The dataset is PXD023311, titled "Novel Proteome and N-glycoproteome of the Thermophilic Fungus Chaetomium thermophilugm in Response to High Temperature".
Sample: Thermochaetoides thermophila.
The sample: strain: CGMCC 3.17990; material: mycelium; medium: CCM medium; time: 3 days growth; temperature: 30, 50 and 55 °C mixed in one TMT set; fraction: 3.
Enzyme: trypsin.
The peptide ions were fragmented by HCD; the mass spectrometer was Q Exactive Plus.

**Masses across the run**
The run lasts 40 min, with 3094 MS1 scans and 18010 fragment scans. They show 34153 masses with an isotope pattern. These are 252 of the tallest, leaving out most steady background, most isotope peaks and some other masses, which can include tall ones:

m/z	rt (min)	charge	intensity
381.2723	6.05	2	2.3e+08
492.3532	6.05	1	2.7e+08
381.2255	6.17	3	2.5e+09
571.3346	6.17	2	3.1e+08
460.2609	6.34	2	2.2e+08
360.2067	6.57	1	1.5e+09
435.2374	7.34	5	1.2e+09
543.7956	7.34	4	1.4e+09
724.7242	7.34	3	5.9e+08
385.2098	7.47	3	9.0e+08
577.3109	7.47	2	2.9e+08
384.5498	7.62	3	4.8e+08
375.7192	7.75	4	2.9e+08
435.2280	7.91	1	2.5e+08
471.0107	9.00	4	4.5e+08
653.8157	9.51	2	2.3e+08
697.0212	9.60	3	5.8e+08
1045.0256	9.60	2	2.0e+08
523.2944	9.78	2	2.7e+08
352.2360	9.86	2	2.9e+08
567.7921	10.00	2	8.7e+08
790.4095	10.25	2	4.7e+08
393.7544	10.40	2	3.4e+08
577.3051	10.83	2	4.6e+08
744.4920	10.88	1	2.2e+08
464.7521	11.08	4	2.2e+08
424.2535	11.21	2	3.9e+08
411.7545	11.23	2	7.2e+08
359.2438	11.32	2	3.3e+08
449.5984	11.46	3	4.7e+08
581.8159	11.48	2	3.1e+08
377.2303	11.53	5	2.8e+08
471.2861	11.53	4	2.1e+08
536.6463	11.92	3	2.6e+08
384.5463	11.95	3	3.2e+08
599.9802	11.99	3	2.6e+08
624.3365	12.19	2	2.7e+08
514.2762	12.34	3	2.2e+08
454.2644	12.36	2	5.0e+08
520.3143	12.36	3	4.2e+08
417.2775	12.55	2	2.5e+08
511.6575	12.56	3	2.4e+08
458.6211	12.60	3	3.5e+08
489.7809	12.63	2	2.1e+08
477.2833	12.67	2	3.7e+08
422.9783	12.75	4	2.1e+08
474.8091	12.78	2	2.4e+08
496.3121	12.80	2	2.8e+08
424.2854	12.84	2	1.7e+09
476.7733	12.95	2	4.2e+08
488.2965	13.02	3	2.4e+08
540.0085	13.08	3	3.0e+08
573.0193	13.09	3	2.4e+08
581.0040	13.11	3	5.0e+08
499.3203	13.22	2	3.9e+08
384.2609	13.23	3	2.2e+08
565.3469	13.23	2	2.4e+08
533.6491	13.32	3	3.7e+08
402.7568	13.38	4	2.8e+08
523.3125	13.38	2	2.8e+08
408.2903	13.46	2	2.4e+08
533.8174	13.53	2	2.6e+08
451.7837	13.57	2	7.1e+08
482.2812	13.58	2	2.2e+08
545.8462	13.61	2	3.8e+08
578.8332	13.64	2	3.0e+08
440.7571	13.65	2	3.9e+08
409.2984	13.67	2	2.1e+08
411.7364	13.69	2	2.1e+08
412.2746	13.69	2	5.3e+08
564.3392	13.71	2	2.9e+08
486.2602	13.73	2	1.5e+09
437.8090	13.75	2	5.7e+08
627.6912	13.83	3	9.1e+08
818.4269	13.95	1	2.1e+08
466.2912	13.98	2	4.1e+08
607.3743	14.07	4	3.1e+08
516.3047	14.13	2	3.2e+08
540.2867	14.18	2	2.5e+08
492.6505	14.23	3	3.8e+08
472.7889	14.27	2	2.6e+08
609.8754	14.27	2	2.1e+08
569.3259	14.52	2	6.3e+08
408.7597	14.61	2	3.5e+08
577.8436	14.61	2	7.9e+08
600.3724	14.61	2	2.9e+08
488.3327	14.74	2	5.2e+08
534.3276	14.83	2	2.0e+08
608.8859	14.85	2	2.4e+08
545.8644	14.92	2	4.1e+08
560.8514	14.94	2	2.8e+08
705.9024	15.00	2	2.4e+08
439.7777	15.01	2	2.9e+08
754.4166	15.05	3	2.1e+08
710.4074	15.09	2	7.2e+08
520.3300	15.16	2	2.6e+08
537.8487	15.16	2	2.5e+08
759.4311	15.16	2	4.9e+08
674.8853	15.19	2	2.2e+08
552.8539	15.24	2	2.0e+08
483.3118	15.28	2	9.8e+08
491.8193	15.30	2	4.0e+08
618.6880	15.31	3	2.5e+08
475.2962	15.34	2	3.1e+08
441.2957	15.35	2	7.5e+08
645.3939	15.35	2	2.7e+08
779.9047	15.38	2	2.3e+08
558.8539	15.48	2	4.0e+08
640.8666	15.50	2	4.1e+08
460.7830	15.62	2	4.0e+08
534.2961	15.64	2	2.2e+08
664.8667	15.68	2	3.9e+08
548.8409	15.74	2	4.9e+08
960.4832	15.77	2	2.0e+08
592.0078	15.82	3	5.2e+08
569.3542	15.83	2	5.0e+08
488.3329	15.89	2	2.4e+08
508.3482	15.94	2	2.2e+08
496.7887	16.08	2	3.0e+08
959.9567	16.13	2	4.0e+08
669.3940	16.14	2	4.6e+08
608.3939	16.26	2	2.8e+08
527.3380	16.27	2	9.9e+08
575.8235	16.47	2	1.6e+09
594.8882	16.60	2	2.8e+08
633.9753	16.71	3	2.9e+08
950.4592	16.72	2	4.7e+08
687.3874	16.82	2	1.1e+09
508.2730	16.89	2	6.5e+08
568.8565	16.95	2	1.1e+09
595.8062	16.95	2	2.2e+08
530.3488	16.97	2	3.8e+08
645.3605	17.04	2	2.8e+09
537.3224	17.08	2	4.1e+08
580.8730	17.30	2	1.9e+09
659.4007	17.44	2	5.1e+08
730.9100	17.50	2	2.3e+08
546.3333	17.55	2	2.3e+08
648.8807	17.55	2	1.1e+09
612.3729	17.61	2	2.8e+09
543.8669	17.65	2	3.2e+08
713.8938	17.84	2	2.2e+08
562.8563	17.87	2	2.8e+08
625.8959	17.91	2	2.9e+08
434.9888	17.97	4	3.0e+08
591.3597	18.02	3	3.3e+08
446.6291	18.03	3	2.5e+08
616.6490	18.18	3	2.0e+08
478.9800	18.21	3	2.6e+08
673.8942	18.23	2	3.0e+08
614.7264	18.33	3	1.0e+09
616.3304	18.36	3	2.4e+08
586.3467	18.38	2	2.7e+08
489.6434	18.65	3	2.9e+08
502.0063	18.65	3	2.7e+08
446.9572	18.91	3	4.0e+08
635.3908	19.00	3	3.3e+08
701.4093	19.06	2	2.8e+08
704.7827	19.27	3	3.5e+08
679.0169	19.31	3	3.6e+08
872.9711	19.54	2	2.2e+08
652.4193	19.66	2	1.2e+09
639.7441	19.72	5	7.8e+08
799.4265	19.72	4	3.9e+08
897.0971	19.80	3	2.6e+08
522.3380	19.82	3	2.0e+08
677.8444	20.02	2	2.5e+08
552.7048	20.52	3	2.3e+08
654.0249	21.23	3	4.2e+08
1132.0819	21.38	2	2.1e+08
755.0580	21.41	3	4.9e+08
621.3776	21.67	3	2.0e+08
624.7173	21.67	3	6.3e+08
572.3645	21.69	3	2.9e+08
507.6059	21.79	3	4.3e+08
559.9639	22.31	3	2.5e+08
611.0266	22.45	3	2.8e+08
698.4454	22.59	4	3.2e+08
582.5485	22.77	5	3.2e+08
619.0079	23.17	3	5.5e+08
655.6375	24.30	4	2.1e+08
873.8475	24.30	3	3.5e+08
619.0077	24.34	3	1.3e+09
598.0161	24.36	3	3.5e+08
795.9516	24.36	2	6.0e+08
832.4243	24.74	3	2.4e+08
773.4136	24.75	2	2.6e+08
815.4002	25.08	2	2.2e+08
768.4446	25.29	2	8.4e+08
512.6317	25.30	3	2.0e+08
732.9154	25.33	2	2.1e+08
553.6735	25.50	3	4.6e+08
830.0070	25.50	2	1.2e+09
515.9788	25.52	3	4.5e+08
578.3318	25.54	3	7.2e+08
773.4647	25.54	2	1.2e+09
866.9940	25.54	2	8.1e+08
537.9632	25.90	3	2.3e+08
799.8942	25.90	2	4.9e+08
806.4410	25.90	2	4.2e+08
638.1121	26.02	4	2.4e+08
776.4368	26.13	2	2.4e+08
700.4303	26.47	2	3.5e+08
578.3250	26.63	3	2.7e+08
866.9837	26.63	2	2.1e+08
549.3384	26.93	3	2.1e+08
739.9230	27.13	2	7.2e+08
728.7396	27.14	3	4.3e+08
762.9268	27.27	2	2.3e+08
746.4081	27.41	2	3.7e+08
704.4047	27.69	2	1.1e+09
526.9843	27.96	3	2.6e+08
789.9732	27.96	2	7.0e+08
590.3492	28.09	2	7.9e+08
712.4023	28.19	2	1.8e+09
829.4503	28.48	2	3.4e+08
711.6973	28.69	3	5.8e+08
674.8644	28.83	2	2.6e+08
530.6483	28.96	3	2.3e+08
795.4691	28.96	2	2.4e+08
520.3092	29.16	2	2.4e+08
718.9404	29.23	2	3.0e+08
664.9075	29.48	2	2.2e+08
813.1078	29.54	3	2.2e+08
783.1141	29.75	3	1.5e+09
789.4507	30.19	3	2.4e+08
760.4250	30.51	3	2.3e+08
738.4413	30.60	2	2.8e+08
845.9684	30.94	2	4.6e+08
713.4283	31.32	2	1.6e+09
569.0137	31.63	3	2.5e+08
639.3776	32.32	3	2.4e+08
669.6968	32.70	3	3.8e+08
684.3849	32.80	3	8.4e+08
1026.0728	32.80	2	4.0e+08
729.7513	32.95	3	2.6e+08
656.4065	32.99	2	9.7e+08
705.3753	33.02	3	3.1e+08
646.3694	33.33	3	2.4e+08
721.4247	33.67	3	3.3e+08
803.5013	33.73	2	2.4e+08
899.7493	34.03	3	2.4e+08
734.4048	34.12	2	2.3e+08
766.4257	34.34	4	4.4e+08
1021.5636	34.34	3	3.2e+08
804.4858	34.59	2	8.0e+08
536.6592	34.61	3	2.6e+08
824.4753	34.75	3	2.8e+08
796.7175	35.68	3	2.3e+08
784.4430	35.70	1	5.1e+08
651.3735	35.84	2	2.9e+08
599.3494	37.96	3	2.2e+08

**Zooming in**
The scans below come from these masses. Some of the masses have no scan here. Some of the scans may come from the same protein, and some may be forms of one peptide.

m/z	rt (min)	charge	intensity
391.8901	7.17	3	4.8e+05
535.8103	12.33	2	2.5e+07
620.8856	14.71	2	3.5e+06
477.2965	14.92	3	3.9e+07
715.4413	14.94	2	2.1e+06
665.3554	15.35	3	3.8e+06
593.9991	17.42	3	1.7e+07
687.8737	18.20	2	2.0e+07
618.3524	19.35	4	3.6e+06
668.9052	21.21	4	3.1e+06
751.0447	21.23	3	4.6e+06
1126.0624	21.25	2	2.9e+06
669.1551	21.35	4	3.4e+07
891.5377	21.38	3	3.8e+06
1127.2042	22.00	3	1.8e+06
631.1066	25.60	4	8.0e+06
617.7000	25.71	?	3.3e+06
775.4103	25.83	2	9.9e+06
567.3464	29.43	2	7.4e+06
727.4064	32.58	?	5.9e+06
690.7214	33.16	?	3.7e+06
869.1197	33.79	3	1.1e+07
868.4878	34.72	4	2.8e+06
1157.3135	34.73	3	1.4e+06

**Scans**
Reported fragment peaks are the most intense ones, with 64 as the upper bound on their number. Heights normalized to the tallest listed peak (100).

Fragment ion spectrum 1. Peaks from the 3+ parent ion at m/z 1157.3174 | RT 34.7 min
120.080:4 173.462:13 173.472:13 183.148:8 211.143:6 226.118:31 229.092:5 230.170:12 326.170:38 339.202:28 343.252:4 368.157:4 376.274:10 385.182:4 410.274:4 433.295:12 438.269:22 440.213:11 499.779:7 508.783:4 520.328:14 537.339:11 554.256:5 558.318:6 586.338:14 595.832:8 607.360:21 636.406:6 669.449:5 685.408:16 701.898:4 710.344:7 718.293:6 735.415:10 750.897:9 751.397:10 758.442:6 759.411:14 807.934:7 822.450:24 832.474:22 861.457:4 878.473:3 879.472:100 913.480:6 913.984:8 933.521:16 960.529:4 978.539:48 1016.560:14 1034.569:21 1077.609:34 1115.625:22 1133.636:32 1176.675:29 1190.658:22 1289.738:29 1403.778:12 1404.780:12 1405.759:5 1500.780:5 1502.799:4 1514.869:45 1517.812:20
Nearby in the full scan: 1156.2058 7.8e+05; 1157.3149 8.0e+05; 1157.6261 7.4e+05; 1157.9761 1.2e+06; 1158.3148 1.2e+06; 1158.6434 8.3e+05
Interpreted peaks:
376.274 y1
433.295 y2
520.328 y3
607.360 y4
735.415 y5
822.450 y6
879.472 y7
978.539 y8
1077.609 y9
1176.675 y10
1514.869 y13
343.252 b1
586.338 b3
685.408 b4
832.474 b5
933.521 b6
1034.569 b7
1133.636 b8
1190.658 b9
1289.738 b10
1403.778 b11
1517.812 b12
861.457 y7-H2O
960.529 y8-H2O
1016.560 b7-H2O
1115.625 b8-H2O
1500.780 b12-NH3
183.148 internal-PI-CO
211.143 internal-PI
226.118 internal-PQ
229.092 internal-NN
326.170 internal-PID
339.202 internal-LPQ
385.182 internal-GVNN
438.269 internal-PQIV
440.213 internal-NPID
537.339 internal-PQIVV
636.406 internal-PQIVVV
120.080 immonium F
230.170 tag ion
1404.780 b11 13C
Best candidate: [+229.1629]-LQDVFTTVGVNNPIDLPQIVVVGSQSSGK[+229.1629], probability 0.99

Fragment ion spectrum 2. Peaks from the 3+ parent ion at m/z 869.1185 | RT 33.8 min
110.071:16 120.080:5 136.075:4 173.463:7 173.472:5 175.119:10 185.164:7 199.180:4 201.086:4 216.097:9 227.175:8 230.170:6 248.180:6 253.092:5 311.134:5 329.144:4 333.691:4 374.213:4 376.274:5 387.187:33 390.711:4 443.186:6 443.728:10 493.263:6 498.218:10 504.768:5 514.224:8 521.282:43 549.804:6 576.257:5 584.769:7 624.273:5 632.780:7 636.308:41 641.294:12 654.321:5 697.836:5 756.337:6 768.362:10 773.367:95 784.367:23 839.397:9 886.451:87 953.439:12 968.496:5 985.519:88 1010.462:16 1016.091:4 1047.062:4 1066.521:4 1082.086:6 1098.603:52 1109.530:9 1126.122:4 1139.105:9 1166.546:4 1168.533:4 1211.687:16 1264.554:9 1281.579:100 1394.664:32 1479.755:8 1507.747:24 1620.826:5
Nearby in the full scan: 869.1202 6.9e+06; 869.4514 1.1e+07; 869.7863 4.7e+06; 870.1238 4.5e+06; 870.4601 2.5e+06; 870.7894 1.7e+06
Interpreted peaks:
175.119 y1
374.213 y3
521.282 y4
636.308 y5
773.367 y6
387.187 y6++
886.451 y7
443.728 y7++
985.519 y8
493.263 y8++
1098.603 y9
549.804 y9++
1211.687 y10
1082.086 y19++
1139.105 y20++
201.086 b2
329.144 b3
443.186 b4
514.224 b5
784.367 b7
1010.462 b9
1109.530 b10
1166.546 b11
1281.579 b12
641.294 b12++
1394.664 b13
697.836 b13++
1507.747 b14
1620.826 b15
756.337 y6-NH3
968.496 y8-NH3
311.134 b3-H2O
1264.554 b12-NH3
632.780 b12-NH3++
1479.755 a14
199.180 internal-IL-CO
216.097 internal-SQ
227.175 internal-IL
253.092 internal-HD
498.218 internal-PEVGD
110.071 immonium H
120.080 immonium F
Best candidate: [+42.0106]-ASQNANRPEVGDILIVIHDFQAR, probability 0.99

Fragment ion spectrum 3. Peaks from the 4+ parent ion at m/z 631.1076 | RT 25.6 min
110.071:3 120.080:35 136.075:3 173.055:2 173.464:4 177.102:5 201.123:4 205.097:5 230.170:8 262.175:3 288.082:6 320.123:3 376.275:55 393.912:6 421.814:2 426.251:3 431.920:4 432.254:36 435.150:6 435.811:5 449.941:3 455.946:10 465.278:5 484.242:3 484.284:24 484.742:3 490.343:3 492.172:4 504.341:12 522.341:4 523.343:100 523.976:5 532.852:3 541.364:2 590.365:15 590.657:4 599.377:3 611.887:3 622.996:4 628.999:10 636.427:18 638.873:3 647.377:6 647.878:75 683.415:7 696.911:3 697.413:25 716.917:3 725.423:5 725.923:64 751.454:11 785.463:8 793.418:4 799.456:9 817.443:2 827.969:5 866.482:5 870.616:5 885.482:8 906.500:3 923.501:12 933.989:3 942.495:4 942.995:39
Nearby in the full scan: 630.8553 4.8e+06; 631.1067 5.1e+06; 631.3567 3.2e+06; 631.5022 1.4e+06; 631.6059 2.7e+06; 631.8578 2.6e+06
Interpreted peaks:
376.275 y1
523.343 y2
262.175 y2++
636.427 y3
751.454 y4
866.482 y5
923.501 y6
870.616 b4
435.811 b4++
504.341 b5++
532.852 b6++
590.365 b7++
393.912 b7+++
647.878 b8++
432.254 b8+++
697.413 b9++
465.278 b9+++
725.923 b10++
484.284 b10+++
799.456 b11++
827.969 b12++
885.482 b13++
590.657 b13+++
942.995 b14++
628.999 b14+++
638.873 b8-H2O++
716.917 b10-H2O++
933.989 b14-H2O++
173.055 internal-GD
177.102 internal-GF-CO
205.097 internal-GF
288.082 internal-GDD
320.123 internal-FGD
435.150 internal-FGDD
110.071 immonium H
120.080 immonium F
230.170 tag ion
Best candidate: [+229.1629]-K[+229.1629]LGIHGDDVGFGDDLFK[+229.1629] as its M+1 isotope, probability 0.99

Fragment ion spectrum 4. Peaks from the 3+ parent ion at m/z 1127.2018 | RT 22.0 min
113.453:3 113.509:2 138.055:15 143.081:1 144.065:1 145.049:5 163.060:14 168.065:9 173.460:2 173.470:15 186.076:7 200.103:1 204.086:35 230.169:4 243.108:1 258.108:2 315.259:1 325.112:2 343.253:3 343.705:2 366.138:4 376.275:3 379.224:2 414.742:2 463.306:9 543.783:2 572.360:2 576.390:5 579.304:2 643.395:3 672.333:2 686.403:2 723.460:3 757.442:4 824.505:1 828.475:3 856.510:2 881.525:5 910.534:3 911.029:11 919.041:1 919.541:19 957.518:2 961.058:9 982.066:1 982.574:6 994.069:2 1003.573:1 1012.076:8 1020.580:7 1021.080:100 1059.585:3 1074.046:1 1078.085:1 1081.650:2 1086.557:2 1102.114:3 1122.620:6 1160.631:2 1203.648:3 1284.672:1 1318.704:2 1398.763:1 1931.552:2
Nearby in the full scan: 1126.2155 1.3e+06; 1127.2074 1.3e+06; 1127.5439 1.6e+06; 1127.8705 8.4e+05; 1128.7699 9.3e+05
Interpreted peaks:
376.275 y1
463.306 y2
576.390 y3
723.460 y4
824.505 y5
881.525 y6
982.574 y7
1081.650 y8
343.253 b1
572.360 b3
643.395 b4
757.442 b5
856.510 b6
315.259 a1
138.055 ox HexNAc fragment
144.065 ox HexNAc fragment
168.065 ox HexNAc-2H2O
186.076 ox HexNAc-H2O
204.086 ox HexNAc
366.138 ox HexHexNAc
919.541 Y0++
1021.080 Y1++
1122.620 Y2++
1203.648 Y3++
1284.672 Y4++
200.103 internal-QA
230.169 tag ion
Best candidate: [+229.1629]-ITQAN[+1540.5285]VTGTFISK[+229.1629] as its M+1 isotope, probability 0.90

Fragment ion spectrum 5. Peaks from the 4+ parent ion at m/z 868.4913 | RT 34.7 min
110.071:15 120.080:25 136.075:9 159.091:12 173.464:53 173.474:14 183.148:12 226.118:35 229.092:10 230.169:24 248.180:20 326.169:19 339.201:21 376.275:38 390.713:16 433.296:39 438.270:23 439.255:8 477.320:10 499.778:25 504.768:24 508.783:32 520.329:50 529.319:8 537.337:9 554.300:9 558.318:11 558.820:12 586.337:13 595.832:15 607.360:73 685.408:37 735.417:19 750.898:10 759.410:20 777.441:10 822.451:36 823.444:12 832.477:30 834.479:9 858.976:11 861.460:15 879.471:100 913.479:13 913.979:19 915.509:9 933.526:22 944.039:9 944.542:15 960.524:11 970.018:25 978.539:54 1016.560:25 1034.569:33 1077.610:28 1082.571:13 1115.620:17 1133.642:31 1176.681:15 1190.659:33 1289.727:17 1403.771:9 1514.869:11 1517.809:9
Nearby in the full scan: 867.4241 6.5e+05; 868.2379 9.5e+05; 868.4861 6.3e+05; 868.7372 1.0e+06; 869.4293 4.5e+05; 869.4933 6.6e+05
Interpreted peaks:
376.275 y1
433.296 y2
520.329 y3
607.360 y4
735.417 y5
822.451 y6
879.471 y7
978.539 y8
1077.610 y9
1176.681 y10
1514.869 y13
586.337 b3
685.408 b4
832.477 b5
933.526 b6
1034.569 b7
1133.642 b8
1190.659 b9
1289.727 b10
1403.771 b11
1517.809 b12
861.460 y7-H2O
960.524 y8-H2O
915.509 b6-H2O
1016.560 b7-H2O
1115.620 b8-H2O
226.118 internal-PQ
229.092 internal-NN
326.169 internal-PID
339.201 internal-LPQ
438.270 internal-PQIV
439.255 internal-PIDL
537.337 internal-PQIVV
120.080 immonium F
230.169 tag ion
Best candidate: [+229.1629]-LQDVFTTVGVNNPIDLPQIVVVGSQSSGK[+229.1629] as its M+1 isotope, probability 0.99

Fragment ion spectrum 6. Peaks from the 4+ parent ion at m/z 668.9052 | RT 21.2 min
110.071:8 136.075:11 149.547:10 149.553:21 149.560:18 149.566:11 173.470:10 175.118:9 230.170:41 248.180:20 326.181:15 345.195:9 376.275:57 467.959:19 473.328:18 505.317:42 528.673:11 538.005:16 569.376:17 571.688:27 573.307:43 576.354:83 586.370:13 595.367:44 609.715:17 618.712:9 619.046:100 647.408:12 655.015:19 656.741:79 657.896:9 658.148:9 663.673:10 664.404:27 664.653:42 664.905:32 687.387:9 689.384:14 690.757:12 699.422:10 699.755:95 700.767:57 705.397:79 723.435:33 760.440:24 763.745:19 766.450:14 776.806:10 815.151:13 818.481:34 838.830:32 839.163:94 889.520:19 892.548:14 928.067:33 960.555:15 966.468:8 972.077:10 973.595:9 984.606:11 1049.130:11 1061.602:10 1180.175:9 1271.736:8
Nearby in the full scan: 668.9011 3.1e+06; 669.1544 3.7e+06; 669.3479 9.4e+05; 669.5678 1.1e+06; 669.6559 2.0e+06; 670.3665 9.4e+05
Interpreted peaks:
376.275 y1
505.317 y2
576.354 y3
705.397 y4
818.481 y5
889.520 y6
960.555 y7
1061.602 y8
1271.736 y10
700.767 y13+++
776.806 y15+++
345.195 b1
573.307 b3
467.959 b6+++
538.005 b8+++
571.688 b9+++
892.548 b10++
595.367 b10+++
928.067 b11++
619.046 b11+++
984.606 b12++
656.741 b12+++
1049.130 b13++
699.755 b13+++
723.435 b14+++
766.450 b15+++
687.387 y4-H2O
664.404 precursor-H2O++++
664.653 precursor-NH3++++
230.170 tag ion
664.905 precursor-NH3++++ 13C
Best candidate: [+229.1629]-DIDNK[+229.1629]K[+229.1629]PITAALEAEK[+229.1629], probability 0.99

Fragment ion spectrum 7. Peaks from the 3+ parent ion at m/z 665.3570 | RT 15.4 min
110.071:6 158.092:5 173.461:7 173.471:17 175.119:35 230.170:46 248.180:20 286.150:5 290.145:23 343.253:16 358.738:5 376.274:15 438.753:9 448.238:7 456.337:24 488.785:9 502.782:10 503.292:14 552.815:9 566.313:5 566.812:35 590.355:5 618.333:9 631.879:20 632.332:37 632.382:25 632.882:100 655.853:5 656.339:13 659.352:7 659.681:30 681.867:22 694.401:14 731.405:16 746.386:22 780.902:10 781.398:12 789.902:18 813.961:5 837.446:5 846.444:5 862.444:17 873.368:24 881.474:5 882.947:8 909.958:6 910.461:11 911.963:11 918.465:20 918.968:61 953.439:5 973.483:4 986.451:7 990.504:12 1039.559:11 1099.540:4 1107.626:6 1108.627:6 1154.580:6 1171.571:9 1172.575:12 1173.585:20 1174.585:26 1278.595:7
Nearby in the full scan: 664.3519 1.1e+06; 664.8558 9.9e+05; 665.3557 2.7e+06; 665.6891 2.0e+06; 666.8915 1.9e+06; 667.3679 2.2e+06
Interpreted peaks:
175.119 y1
503.292 y4
632.332 y5
731.405 y6
862.444 y7
990.504 y8
1278.595 y10
358.738 b2++
438.753 b3++
502.782 b4++
566.812 b5++
681.867 b7++
746.386 b8++
789.902 b9++
846.444 b10++
158.092 y1-NH3
286.150 y2-NH3
973.483 y8-NH3
780.902 b9-H2O++
837.446 b10-H2O++
659.352 precursor-H2O+++
659.681 precursor-NH3+++
230.170 tag ion
781.398 b9-H2O++ 13C
Best candidate: [+229.1629]-K[+229.1629]EC[+57.0215]QQMVESLQR, probability 0.99

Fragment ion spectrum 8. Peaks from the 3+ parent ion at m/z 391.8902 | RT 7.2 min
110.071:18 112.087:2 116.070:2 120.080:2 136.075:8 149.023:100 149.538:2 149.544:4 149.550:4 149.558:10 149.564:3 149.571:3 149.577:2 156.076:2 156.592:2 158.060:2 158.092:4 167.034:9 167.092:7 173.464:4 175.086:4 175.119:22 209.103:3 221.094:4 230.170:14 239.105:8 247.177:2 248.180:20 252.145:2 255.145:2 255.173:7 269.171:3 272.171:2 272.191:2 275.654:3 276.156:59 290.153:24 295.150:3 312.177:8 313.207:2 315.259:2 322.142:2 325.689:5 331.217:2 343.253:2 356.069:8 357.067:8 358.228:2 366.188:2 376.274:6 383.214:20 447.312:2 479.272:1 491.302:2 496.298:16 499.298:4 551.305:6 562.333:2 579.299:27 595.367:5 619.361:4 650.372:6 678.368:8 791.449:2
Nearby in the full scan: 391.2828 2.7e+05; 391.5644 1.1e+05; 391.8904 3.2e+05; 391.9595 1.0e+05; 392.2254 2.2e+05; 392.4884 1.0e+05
Interpreted peaks:
175.119 y1
312.177 y2
156.592 y2++
383.214 y3
496.298 y4
595.367 y5
579.299 b3
678.368 b4
791.449 b5
158.092 y1-NH3
295.150 y2-NH3
366.188 y3-NH3
479.272 y4-NH3
551.305 a3
650.372 a4
110.071 immonium H
112.087 immonium R-NH3
136.075 immonium Y
230.170 tag ion
Best candidate: [+229.1629]-YADVLAHR, probability 0.55 / [+229.1629]-YADLVAHR, probability 0.20 / other, probability 0.25
Two adjacent residues could be the other way round.

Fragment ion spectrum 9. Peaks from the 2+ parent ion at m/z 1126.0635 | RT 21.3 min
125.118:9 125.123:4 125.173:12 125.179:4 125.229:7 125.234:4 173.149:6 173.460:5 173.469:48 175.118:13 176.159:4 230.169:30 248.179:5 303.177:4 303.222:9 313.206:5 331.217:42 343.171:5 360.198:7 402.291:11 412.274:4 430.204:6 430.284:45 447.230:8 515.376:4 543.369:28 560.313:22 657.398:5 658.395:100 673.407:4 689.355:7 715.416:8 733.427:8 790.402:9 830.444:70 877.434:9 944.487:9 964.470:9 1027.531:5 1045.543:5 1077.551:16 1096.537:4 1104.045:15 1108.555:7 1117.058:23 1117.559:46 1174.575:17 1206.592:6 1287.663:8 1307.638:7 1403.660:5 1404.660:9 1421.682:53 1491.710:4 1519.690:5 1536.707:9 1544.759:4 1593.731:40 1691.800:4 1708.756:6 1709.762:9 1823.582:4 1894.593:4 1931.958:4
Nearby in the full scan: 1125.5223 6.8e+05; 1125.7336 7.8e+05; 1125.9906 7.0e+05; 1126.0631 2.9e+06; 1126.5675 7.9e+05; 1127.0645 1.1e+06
Interpreted peaks:
175.118 y1
303.177 y3
360.198 y4
447.230 y5
560.313 y6
689.355 y7
790.402 y8
877.434 y9
964.470 y10
1077.551 y11
1206.592 y12
1307.638 y13
1421.682 y14
1536.707 y15
1593.731 y16
1708.756 y17
331.217 b1
430.284 b2
543.369 b3
658.395 b4
715.416 b5
830.444 b6
944.487 b7
1045.543 b8
1174.575 b9
1287.663 b10
1691.800 b14
343.171 y4-NH3
430.204 y5-NH3
1403.660 y14-H2O
1404.660 y14-NH3
1519.690 y15-NH3
412.274 b2-H2O
1027.531 b8-H2O
1544.759 b13-H2O
303.222 a1
402.291 a2
515.376 a3
1117.058 precursor-H2O++
1117.559 precursor-NH3++
230.169 tag ion
1709.762 y17 13C
Best candidate: [+229.1629]-TVLDGN[+0.9840]NTELSSTELSGGAR, probability 0.99

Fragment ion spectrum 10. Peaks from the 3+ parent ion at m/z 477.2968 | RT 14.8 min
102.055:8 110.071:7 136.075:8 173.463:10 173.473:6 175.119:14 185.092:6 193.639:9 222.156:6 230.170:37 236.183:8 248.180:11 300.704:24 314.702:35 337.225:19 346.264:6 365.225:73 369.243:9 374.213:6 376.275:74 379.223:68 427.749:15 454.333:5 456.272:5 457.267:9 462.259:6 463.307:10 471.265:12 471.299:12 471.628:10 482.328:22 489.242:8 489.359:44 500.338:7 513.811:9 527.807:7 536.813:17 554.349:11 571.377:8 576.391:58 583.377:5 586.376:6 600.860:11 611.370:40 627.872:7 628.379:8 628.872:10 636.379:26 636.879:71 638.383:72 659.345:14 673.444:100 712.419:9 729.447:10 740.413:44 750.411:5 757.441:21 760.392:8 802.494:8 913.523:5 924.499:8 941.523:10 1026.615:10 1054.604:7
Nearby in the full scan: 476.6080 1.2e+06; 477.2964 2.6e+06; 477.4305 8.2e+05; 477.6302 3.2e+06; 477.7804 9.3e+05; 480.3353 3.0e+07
Interpreted peaks:
376.275 y1
489.359 y2
576.391 y3
673.444 y4
337.225 y4++
193.639 b1++
314.702 b3++
757.441 b4
379.223 b4++
427.749 b5++
941.523 b6
471.265 b6++
1054.604 b7
527.807 b7++
913.523 y6-H2O
457.267 y6-H2O++
482.328 b2-NH3
611.370 b3-NH3
740.413 b4-NH3
924.499 b6-NH3
462.259 b6-H2O++
729.447 a4
1026.615 a7
185.092 internal-PS
102.055 immonium E
230.170 tag ion
Best candidate: [+229.1629]-RLEEPSLK[+229.1629], probability 0.99

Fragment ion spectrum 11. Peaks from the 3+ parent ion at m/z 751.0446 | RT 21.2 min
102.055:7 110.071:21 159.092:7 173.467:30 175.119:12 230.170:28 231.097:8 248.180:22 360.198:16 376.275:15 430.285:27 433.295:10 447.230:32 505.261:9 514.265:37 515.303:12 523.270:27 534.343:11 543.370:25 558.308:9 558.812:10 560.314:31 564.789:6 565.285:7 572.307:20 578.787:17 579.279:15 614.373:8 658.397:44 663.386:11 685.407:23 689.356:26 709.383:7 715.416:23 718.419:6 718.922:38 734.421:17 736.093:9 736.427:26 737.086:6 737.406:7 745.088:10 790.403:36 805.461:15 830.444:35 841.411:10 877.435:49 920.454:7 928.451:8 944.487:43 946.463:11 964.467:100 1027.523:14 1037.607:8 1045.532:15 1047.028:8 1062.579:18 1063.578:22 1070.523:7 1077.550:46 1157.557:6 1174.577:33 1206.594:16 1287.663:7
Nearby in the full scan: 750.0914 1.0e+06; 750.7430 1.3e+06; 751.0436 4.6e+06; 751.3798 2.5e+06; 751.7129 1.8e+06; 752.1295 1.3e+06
The same neutral mass as scan 9, at another charge and at about the same time. Shared peaks include that scan's y5, y6, y7, y8, y9, y10, y11 and y12.
Interpreted peaks:
175.119 y1
360.198 y4
447.230 y5
560.314 y6
689.356 y7
790.403 y8
877.435 y9
964.467 y10
1077.550 y11
1206.594 y12
430.285 b2
543.370 b3
658.397 b4
715.416 b5
830.444 b6
944.487 b7
1045.532 b8
1174.577 b9
1287.663 b10
946.463 y10-H2O
1027.523 b8-H2O
1157.557 b9-NH3
231.097 internal-TE
102.055 immonium E
230.170 tag ion
Best candidate: [+229.1629]-TVLDGN[+0.9840]NTELSSTELSGGAR, probability 0.95

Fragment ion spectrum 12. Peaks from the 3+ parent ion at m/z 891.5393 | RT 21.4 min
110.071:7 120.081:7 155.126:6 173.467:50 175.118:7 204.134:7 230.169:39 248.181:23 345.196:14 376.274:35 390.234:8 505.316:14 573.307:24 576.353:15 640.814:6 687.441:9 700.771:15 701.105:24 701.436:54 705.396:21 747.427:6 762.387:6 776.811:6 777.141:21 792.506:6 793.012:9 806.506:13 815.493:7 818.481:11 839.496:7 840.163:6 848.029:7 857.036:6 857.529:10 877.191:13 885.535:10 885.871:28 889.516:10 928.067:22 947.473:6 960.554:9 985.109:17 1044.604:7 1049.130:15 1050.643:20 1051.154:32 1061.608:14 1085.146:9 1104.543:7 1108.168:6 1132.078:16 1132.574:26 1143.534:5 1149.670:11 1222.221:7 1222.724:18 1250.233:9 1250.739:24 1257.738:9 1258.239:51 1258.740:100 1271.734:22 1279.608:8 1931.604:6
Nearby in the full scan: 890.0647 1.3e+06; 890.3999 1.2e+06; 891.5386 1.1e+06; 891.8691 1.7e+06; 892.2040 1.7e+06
Same neutral mass as scan 6, at another charge and at about the same time. Recurring here: that scan's y4, y5, y6, y7, y8, y10, y13+++ and y15+++.
Interpreted peaks:
376.274 y1
505.316 y2
576.353 y3
705.396 y4
818.481 y5
889.516 y6
960.554 y7
1061.608 y8
1271.734 y10
1050.643 y13++
700.771 y13+++
1108.168 y14++
776.811 y15+++
345.196 b1
573.307 b3
1044.604 b5
701.436 b6++
806.506 b8++
857.036 b9++
928.067 b11++
1049.130 b13++
985.109 y12-NH3++
848.029 b9-H2O++
885.535 precursor-H2O+++
885.871 precursor-NH3+++
230.169 tag ion
701.105 y13+++ 13C
Best candidate: [+229.1629]-DIDNK[+229.1629]K[+229.1629]PITAALEAEK[+229.1629], probability 0.99

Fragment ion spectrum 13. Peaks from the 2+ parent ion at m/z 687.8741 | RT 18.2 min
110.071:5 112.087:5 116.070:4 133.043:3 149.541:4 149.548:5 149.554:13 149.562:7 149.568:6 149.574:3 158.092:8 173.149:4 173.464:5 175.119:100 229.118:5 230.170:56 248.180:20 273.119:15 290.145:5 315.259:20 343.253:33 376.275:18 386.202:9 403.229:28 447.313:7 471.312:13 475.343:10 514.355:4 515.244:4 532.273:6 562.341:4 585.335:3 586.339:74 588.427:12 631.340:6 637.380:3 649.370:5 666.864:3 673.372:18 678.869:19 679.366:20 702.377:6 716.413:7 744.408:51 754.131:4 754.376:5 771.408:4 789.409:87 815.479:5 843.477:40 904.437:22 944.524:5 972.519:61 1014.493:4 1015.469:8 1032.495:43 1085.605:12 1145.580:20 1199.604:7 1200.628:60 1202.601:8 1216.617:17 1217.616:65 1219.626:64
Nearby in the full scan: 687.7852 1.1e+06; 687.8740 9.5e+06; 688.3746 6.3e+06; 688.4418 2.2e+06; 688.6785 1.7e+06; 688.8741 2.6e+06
Interpreted peaks:
175.119 y1
290.145 y2
403.229 y3
532.273 y4
631.340 y5
702.377 y6
789.409 y7
904.437 y8
1032.495 y9
343.253 b1
471.312 b2
586.339 b3
673.372 b4
744.408 b5
843.477 b6
972.519 b7
1085.605 b8
1200.628 b9
158.092 y1-NH3
273.119 y2-NH3
386.202 y3-NH3
515.244 y4-NH3
1014.493 y9-H2O
1015.469 y9-NH3
315.259 a1
716.413 a5
815.479 a6
944.524 a7
678.869 precursor-H2O++
679.366 precursor-NH3++
229.118 internal-VE
112.087 immonium R-NH3
230.170 tag ion
Best candidate: [+229.1629]-LQDSAVELDR, probability 0.99

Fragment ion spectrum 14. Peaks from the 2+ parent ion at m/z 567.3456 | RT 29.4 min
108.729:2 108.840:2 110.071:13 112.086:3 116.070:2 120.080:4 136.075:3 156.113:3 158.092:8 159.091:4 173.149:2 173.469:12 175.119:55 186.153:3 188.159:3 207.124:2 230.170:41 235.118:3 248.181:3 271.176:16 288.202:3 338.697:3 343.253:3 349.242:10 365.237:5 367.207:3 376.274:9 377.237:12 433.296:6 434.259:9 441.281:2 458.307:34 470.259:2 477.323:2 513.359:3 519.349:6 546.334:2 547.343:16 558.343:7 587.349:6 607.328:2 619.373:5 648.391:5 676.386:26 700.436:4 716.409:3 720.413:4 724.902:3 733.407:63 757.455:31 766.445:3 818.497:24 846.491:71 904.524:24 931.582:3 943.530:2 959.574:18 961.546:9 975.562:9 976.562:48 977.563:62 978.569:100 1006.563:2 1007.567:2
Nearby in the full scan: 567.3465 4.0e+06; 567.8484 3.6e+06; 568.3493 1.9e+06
Interpreted peaks:
175.119 y1
288.202 y2
458.307 y4
587.349 y5
700.436 y6
757.455 y7
377.237 b1
434.259 b2
547.343 b3
676.386 b4
733.407 b5
846.491 b6
959.574 b7
158.092 y1-NH3
271.176 y2-NH3
441.281 y4-NH3
349.242 a1
519.349 a3
648.391 a4
818.497 a6
931.582 a7
558.343 precursor-H2O++
112.086 immonium R-NH3
120.080 immonium F
230.170 tag ion
Best candidate: [+229.1629]-FGIEGLIR, probability 0.99

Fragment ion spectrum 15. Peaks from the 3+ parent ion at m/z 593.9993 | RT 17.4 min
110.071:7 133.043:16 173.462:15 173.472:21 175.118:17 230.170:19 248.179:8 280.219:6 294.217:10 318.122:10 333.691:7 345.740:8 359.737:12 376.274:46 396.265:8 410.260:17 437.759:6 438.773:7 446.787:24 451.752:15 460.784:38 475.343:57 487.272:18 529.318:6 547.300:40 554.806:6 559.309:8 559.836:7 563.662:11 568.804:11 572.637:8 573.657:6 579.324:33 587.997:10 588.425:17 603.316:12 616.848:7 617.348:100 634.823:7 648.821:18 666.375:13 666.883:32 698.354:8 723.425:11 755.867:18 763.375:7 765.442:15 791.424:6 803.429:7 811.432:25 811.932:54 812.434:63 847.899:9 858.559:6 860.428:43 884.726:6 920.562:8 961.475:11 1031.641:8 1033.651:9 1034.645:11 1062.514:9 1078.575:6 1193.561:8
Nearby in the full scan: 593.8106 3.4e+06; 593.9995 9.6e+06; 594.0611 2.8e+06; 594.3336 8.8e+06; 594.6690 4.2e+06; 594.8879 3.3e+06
Interpreted peaks:
175.118 y1
547.300 y4
763.375 y6
860.428 y7
961.475 y8
1062.514 y9
1193.561 y10
294.217 b1++
359.737 b2++
410.260 b3++
920.562 b4
460.784 b4++
559.836 b6++
617.348 b7++
666.883 b8++
723.425 b9++
318.122 y2-NH3
587.997 precursor-H2O+++
133.043 immonium C(cam)
230.170 tag ion
Best candidate: [+229.1629]-K[+229.1629]MTTPTDVLC[+57.0215]R, probability 0.99
Probably mixed in: [+229.1629]-GIEHVHAYC[+57.0215]VDNC[+57.0215]LVK[+229.1629] (4+, m/z 593.81): y1 376.274, y2 475.343, b3 529.318, y3 588.425, b4 666.375, b5 765.442

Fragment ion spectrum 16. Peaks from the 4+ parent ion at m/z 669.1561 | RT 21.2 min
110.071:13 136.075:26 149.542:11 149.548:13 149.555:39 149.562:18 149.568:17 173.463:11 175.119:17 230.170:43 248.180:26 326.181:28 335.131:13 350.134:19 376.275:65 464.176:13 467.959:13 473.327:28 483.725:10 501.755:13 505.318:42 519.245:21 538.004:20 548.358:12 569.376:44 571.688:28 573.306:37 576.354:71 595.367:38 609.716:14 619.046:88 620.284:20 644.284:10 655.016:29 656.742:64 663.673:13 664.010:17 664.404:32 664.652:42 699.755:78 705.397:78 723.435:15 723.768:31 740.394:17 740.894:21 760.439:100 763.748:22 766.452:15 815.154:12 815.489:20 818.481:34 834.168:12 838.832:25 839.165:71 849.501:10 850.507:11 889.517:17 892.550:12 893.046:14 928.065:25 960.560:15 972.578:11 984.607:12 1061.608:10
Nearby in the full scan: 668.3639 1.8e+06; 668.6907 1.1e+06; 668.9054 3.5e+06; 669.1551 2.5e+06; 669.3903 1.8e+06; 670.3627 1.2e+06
Interpreted peaks:
376.275 y1
505.318 y2
576.354 y3
705.397 y4
818.481 y5
889.517 y6
960.560 y7
1061.608 y8
573.306 b3
467.959 b6+++
538.004 b8+++
571.688 b9+++
892.550 b10++
595.367 b10+++
928.065 b11++
619.046 b11+++
984.607 b12++
656.742 b12+++
699.755 b13+++
723.435 b14+++
766.452 b15+++
664.404 precursor-H2O++++
664.652 precursor-NH3++++
230.170 tag ion
723.768 b14+++ 13C
893.046 b10++ 13C
Best candidate: [+229.1629]-DIDNK[+229.1629]K[+229.1629]PITAALEAEK[+229.1629] as its M+1 isotope, probability 0.99

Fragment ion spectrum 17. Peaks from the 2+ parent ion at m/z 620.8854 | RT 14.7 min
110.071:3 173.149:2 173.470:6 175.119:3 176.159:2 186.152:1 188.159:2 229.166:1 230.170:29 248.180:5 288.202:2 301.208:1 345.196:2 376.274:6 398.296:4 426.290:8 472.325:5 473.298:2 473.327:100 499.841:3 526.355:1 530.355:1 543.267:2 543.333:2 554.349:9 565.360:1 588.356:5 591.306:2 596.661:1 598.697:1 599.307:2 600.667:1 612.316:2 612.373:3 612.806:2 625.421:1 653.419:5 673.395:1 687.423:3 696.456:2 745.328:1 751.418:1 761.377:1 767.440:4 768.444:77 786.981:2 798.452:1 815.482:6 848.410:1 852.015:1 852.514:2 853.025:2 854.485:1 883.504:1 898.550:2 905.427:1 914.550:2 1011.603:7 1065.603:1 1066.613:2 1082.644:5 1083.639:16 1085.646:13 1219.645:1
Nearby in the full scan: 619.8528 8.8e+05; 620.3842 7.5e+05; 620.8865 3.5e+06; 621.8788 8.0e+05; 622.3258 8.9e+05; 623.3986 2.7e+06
Interpreted peaks:
376.274 y1
473.327 y2
588.356 y3
687.423 y4
815.482 y5
914.550 y6
426.290 b2
554.349 b3
653.419 b4
768.444 b5
798.452 y5-NH3
751.418 b5-NH3
398.296 a2
526.355 a3
625.421 a4
612.373 precursor-NH3++
230.170 tag ion
Best candidate: [+229.1629]-PVQVDPK[+229.1629], probability 0.99

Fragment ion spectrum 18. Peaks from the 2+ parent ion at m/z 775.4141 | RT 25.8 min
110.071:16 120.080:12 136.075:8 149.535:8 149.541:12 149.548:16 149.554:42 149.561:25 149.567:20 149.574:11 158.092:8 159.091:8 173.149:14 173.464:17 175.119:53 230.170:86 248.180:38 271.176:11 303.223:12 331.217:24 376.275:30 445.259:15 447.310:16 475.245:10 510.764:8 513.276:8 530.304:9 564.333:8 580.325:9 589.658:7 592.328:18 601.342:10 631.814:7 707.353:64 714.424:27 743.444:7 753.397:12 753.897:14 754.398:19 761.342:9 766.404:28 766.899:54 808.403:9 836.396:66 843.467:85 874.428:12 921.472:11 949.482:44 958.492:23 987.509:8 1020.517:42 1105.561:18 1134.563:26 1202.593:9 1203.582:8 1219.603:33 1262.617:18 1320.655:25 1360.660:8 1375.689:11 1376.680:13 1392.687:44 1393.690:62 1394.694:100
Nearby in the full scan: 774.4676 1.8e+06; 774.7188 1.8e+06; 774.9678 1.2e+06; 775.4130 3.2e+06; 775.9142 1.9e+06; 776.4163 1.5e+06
Interpreted peaks:
175.119 y1
530.304 y4
601.342 y5
714.424 y6
843.467 y7
958.492 y8
1105.561 y9
1219.603 y10
331.217 b1
445.259 b2
592.328 b3
707.353 b4
836.396 b5
949.482 b6
1020.517 b7
1134.563 b8
1262.617 b9
1375.689 b10
158.092 y1-NH3
271.176 y2-NH3
513.276 y4-NH3
303.223 a1
564.333 a3
808.403 a5
766.404 precursor-H2O++
766.899 precursor-NH3++
120.080 immonium F
230.170 tag ion
Best candidate: [+229.1629]-TNFDELANQLR, probability 0.99

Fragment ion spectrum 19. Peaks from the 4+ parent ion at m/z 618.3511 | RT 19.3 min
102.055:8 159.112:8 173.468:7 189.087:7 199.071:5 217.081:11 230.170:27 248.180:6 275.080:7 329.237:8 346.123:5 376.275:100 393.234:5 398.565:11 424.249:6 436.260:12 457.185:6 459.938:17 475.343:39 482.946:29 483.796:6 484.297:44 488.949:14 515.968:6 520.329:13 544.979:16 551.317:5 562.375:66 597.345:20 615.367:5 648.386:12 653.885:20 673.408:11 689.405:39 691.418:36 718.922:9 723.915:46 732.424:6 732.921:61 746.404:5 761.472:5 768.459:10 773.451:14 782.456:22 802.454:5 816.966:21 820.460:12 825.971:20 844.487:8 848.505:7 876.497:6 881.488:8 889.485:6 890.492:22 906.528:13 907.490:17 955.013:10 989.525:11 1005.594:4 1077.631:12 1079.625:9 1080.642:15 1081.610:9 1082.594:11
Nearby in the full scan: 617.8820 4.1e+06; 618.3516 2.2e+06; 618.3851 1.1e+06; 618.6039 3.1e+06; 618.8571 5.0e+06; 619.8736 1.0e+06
Interpreted peaks:
376.275 y1
475.343 y2
562.375 y3
691.418 y4
820.460 y5
907.490 y6
424.249 b2
484.297 b4++
597.345 b6++
398.565 b6+++
653.885 b7++
436.260 b7+++
689.405 b8++
459.938 b8+++
732.921 b9++
488.949 b9+++
782.456 b10++
825.971 b11++
890.492 b12++
955.013 b13++
673.408 y4-H2O
802.454 y5-H2O
889.485 y6-H2O
989.525 y7-NH3
723.915 b9-H2O++
773.451 b10-H2O++
816.966 b11-H2O++
881.488 b12-H2O++
189.087 internal-SE-CO
199.071 internal-SE-H2O
217.081 internal-SE
346.123 internal-SEE
102.055 immonium E
230.170 tag ion
Best candidate: [+229.1629]-GHWK[+229.1629]PELASVSEESVK[+229.1629], probability 0.99

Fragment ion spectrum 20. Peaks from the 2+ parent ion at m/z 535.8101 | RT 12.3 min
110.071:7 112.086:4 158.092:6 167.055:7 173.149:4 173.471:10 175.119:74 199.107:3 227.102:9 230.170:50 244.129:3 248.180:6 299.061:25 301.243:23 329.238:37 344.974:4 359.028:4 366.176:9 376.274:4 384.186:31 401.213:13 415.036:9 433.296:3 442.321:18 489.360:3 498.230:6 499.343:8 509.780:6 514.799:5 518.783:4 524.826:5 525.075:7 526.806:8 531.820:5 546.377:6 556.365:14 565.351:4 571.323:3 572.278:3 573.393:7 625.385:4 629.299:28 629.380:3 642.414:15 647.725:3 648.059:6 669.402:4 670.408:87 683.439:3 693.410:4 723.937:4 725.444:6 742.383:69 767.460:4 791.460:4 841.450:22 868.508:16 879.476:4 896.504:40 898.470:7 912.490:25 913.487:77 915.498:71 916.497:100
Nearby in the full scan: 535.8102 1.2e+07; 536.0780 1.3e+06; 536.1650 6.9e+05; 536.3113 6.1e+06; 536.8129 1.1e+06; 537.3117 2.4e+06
Interpreted peaks:
175.119 y1
401.213 y3
572.278 y5
629.299 y6
742.383 y7
329.238 b1
442.321 b2
499.343 b3
556.365 b4
670.408 b5
767.460 b6
896.504 b7
158.092 y1-NH3
384.186 y3-NH3
498.230 y4-NH3
879.476 b7-NH3
301.243 a1
642.414 a5
868.508 a7
526.806 precursor-H2O++
199.107 internal-PE-CO
227.102 internal-PE
112.086 immonium R-NH3
230.170 tag ion
Best candidate: [+229.1629]-VLGGNPER, probability 0.99

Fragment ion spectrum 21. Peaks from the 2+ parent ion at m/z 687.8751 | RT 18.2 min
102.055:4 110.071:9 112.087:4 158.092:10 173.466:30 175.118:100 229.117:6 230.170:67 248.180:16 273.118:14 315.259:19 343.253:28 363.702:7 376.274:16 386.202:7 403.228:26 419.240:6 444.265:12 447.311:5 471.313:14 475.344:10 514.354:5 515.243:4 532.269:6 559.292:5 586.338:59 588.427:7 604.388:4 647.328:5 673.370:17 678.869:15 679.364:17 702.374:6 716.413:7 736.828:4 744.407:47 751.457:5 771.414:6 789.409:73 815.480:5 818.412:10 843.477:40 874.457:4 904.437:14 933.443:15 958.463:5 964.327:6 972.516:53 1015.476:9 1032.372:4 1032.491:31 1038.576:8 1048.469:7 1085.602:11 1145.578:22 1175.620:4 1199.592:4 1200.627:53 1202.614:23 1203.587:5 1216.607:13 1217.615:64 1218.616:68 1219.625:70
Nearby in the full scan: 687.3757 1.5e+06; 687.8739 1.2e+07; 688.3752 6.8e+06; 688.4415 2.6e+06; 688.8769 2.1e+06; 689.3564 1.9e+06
The same precursor as scan 13 and at about the same time. Shared peaks include that scan's b9, y1, y3, y4, y6, y7, y8 and y9.
Interpreted peaks:
175.118 y1
403.228 y3
532.269 y4
702.374 y6
789.409 y7
904.437 y8
1032.491 y9
343.253 b1
471.313 b2
586.338 b3
673.370 b4
744.407 b5
843.477 b6
972.516 b7
1085.602 b8
1200.627 b9
158.092 y1-NH3
273.118 y2-NH3
386.202 y3-NH3
515.243 y4-NH3
315.259 a1
716.413 a5
815.480 a6
678.869 precursor-H2O++
679.364 precursor-NH3++
229.117 internal-VE
102.055 immonium E
112.087 immonium R-NH3
230.170 tag ion
Best candidate: [+229.1629]-LQDSAVELDR, probability 0.99

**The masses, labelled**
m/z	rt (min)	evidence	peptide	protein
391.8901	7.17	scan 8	[+229.1629]-YADVLAHR (uncertain)	-
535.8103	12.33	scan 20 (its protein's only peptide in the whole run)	[+229.1629]-VLGGNPER	Actin-related protein 2 (G0SAD3) (rests on one peptide)
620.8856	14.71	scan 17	[+229.1629]-PVQVDPK[+229.1629]	Vacuolar protein sorting-associated protein 1 (G0SFF0)
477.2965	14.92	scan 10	[+229.1629]-RLEEPSLK[+229.1629]	Vacuolar protein sorting-associated protein 1 (G0SFF0)
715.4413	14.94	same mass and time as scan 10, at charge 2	[+229.1629]-RLEEPSLK[+229.1629]	Vacuolar protein sorting-associated protein 1 (G0SFF0)
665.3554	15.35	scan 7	[+229.1629]-K[+229.1629]EC[+57.0215]QQMVESLQR	Vacuolar protein sorting-associated protein 1 (G0SFF0)
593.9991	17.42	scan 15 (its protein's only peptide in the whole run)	[+229.1629]-K[+229.1629]MTTPTDVLC[+57.0215]R	non-specific serine/threonine protein kinase (G0RZX2) (rests on one peptide)
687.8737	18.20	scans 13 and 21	[+229.1629]-LQDSAVELDR	Uncharacterized protein (G0SDQ3)
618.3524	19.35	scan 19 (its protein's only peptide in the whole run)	[+229.1629]-GHWK[+229.1629]PELASVSEESVK[+229.1629]	Uncharacterized protein (G0RY20) (rests on one peptide)
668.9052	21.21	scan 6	[+229.1629]-DIDNK[+229.1629]K[+229.1629]PITAALEAEK[+229.1629]	Vacuolar protein sorting-associated protein 1 (G0SFF0)
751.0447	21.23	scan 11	[+229.1629]-TVLDGN[+0.9840]NTELSSTELSGGAR	Vacuolar protein sorting-associated protein 1 (G0SFF0)
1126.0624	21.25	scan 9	[+229.1629]-TVLDGN[+0.9840]NTELSSTELSGGAR	Vacuolar protein sorting-associated protein 1 (G0SFF0)
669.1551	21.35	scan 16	[+229.1629]-DIDNK[+229.1629]K[+229.1629]PITAALEAEK[+229.1629] as its M+1 isotope	Vacuolar protein sorting-associated protein 1 (G0SFF0)
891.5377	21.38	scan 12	[+229.1629]-DIDNK[+229.1629]K[+229.1629]PITAALEAEK[+229.1629]	Vacuolar protein sorting-associated protein 1 (G0SFF0)
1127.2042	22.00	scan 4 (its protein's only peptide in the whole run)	[+229.1629]-ITQAN[+1540.5285]VTGTFISK[+229.1629] as its M+1 isotope	Endonuclease/exonuclease/phosphatase domain-containing protein (G0SEN2) (rests on one peptide)
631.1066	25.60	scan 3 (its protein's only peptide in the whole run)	[+229.1629]-K[+229.1629]LGIHGDDVGFGDDLFK[+229.1629] as its M+1 isotope	Uncharacterized protein (G0S1E0) (rests on one peptide)
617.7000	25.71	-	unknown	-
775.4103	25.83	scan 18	[+229.1629]-TNFDELANQLR	Chromosome disjunction protein 3 (G0SEX3)
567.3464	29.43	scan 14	[+229.1629]-FGIEGLIR	Chromosome disjunction protein 3 (G0SEX3)
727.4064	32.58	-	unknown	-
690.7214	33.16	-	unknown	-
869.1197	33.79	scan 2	[+42.0106]-ASQNANRPEVGDILIVIHDFQAR	Uncharacterized protein (G0SDQ3)
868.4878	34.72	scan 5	[+229.1629]-LQDVFTTVGVNNPIDLPQIVVVGSQSSGK[+229.1629] as its M+1 isotope	Vacuolar protein sorting-associated protein 1 (G0SFF0)
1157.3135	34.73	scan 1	[+229.1629]-LQDVFTTVGVNNPIDLPQIVVVGSQSSGK[+229.1629]	Vacuolar protein sorting-associated protein 1 (G0SFF0)

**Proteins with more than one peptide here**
- Scans 1, 5, 6, 7, 9, 10, 11, 12, 16 and 17: 6 peptides of Vacuolar protein sorting-associated protein 1 (CTHT_0061810, G0SFF0, Chaetomium thermophilum). These scans cover residues 28-56, 275-290, 373-392, 450-457, 545-551 and 678-689 of its 698 residues.
- Scans 2, 13 and 21: 2 peptides of Uncharacterized protein (CTHT_0052600, G0SDQ3, Chaetomium thermophilum). These scans cover residues 2-24 and 455-464 of its 958 residues.
- Scans 14 and 18: 2 peptides of Chromosome disjunction protein 3 (CTHT_0060020, G0SEX3, Chaetomium thermophilum). These scans cover residues 746-756 and 918-925 of its 986 residues.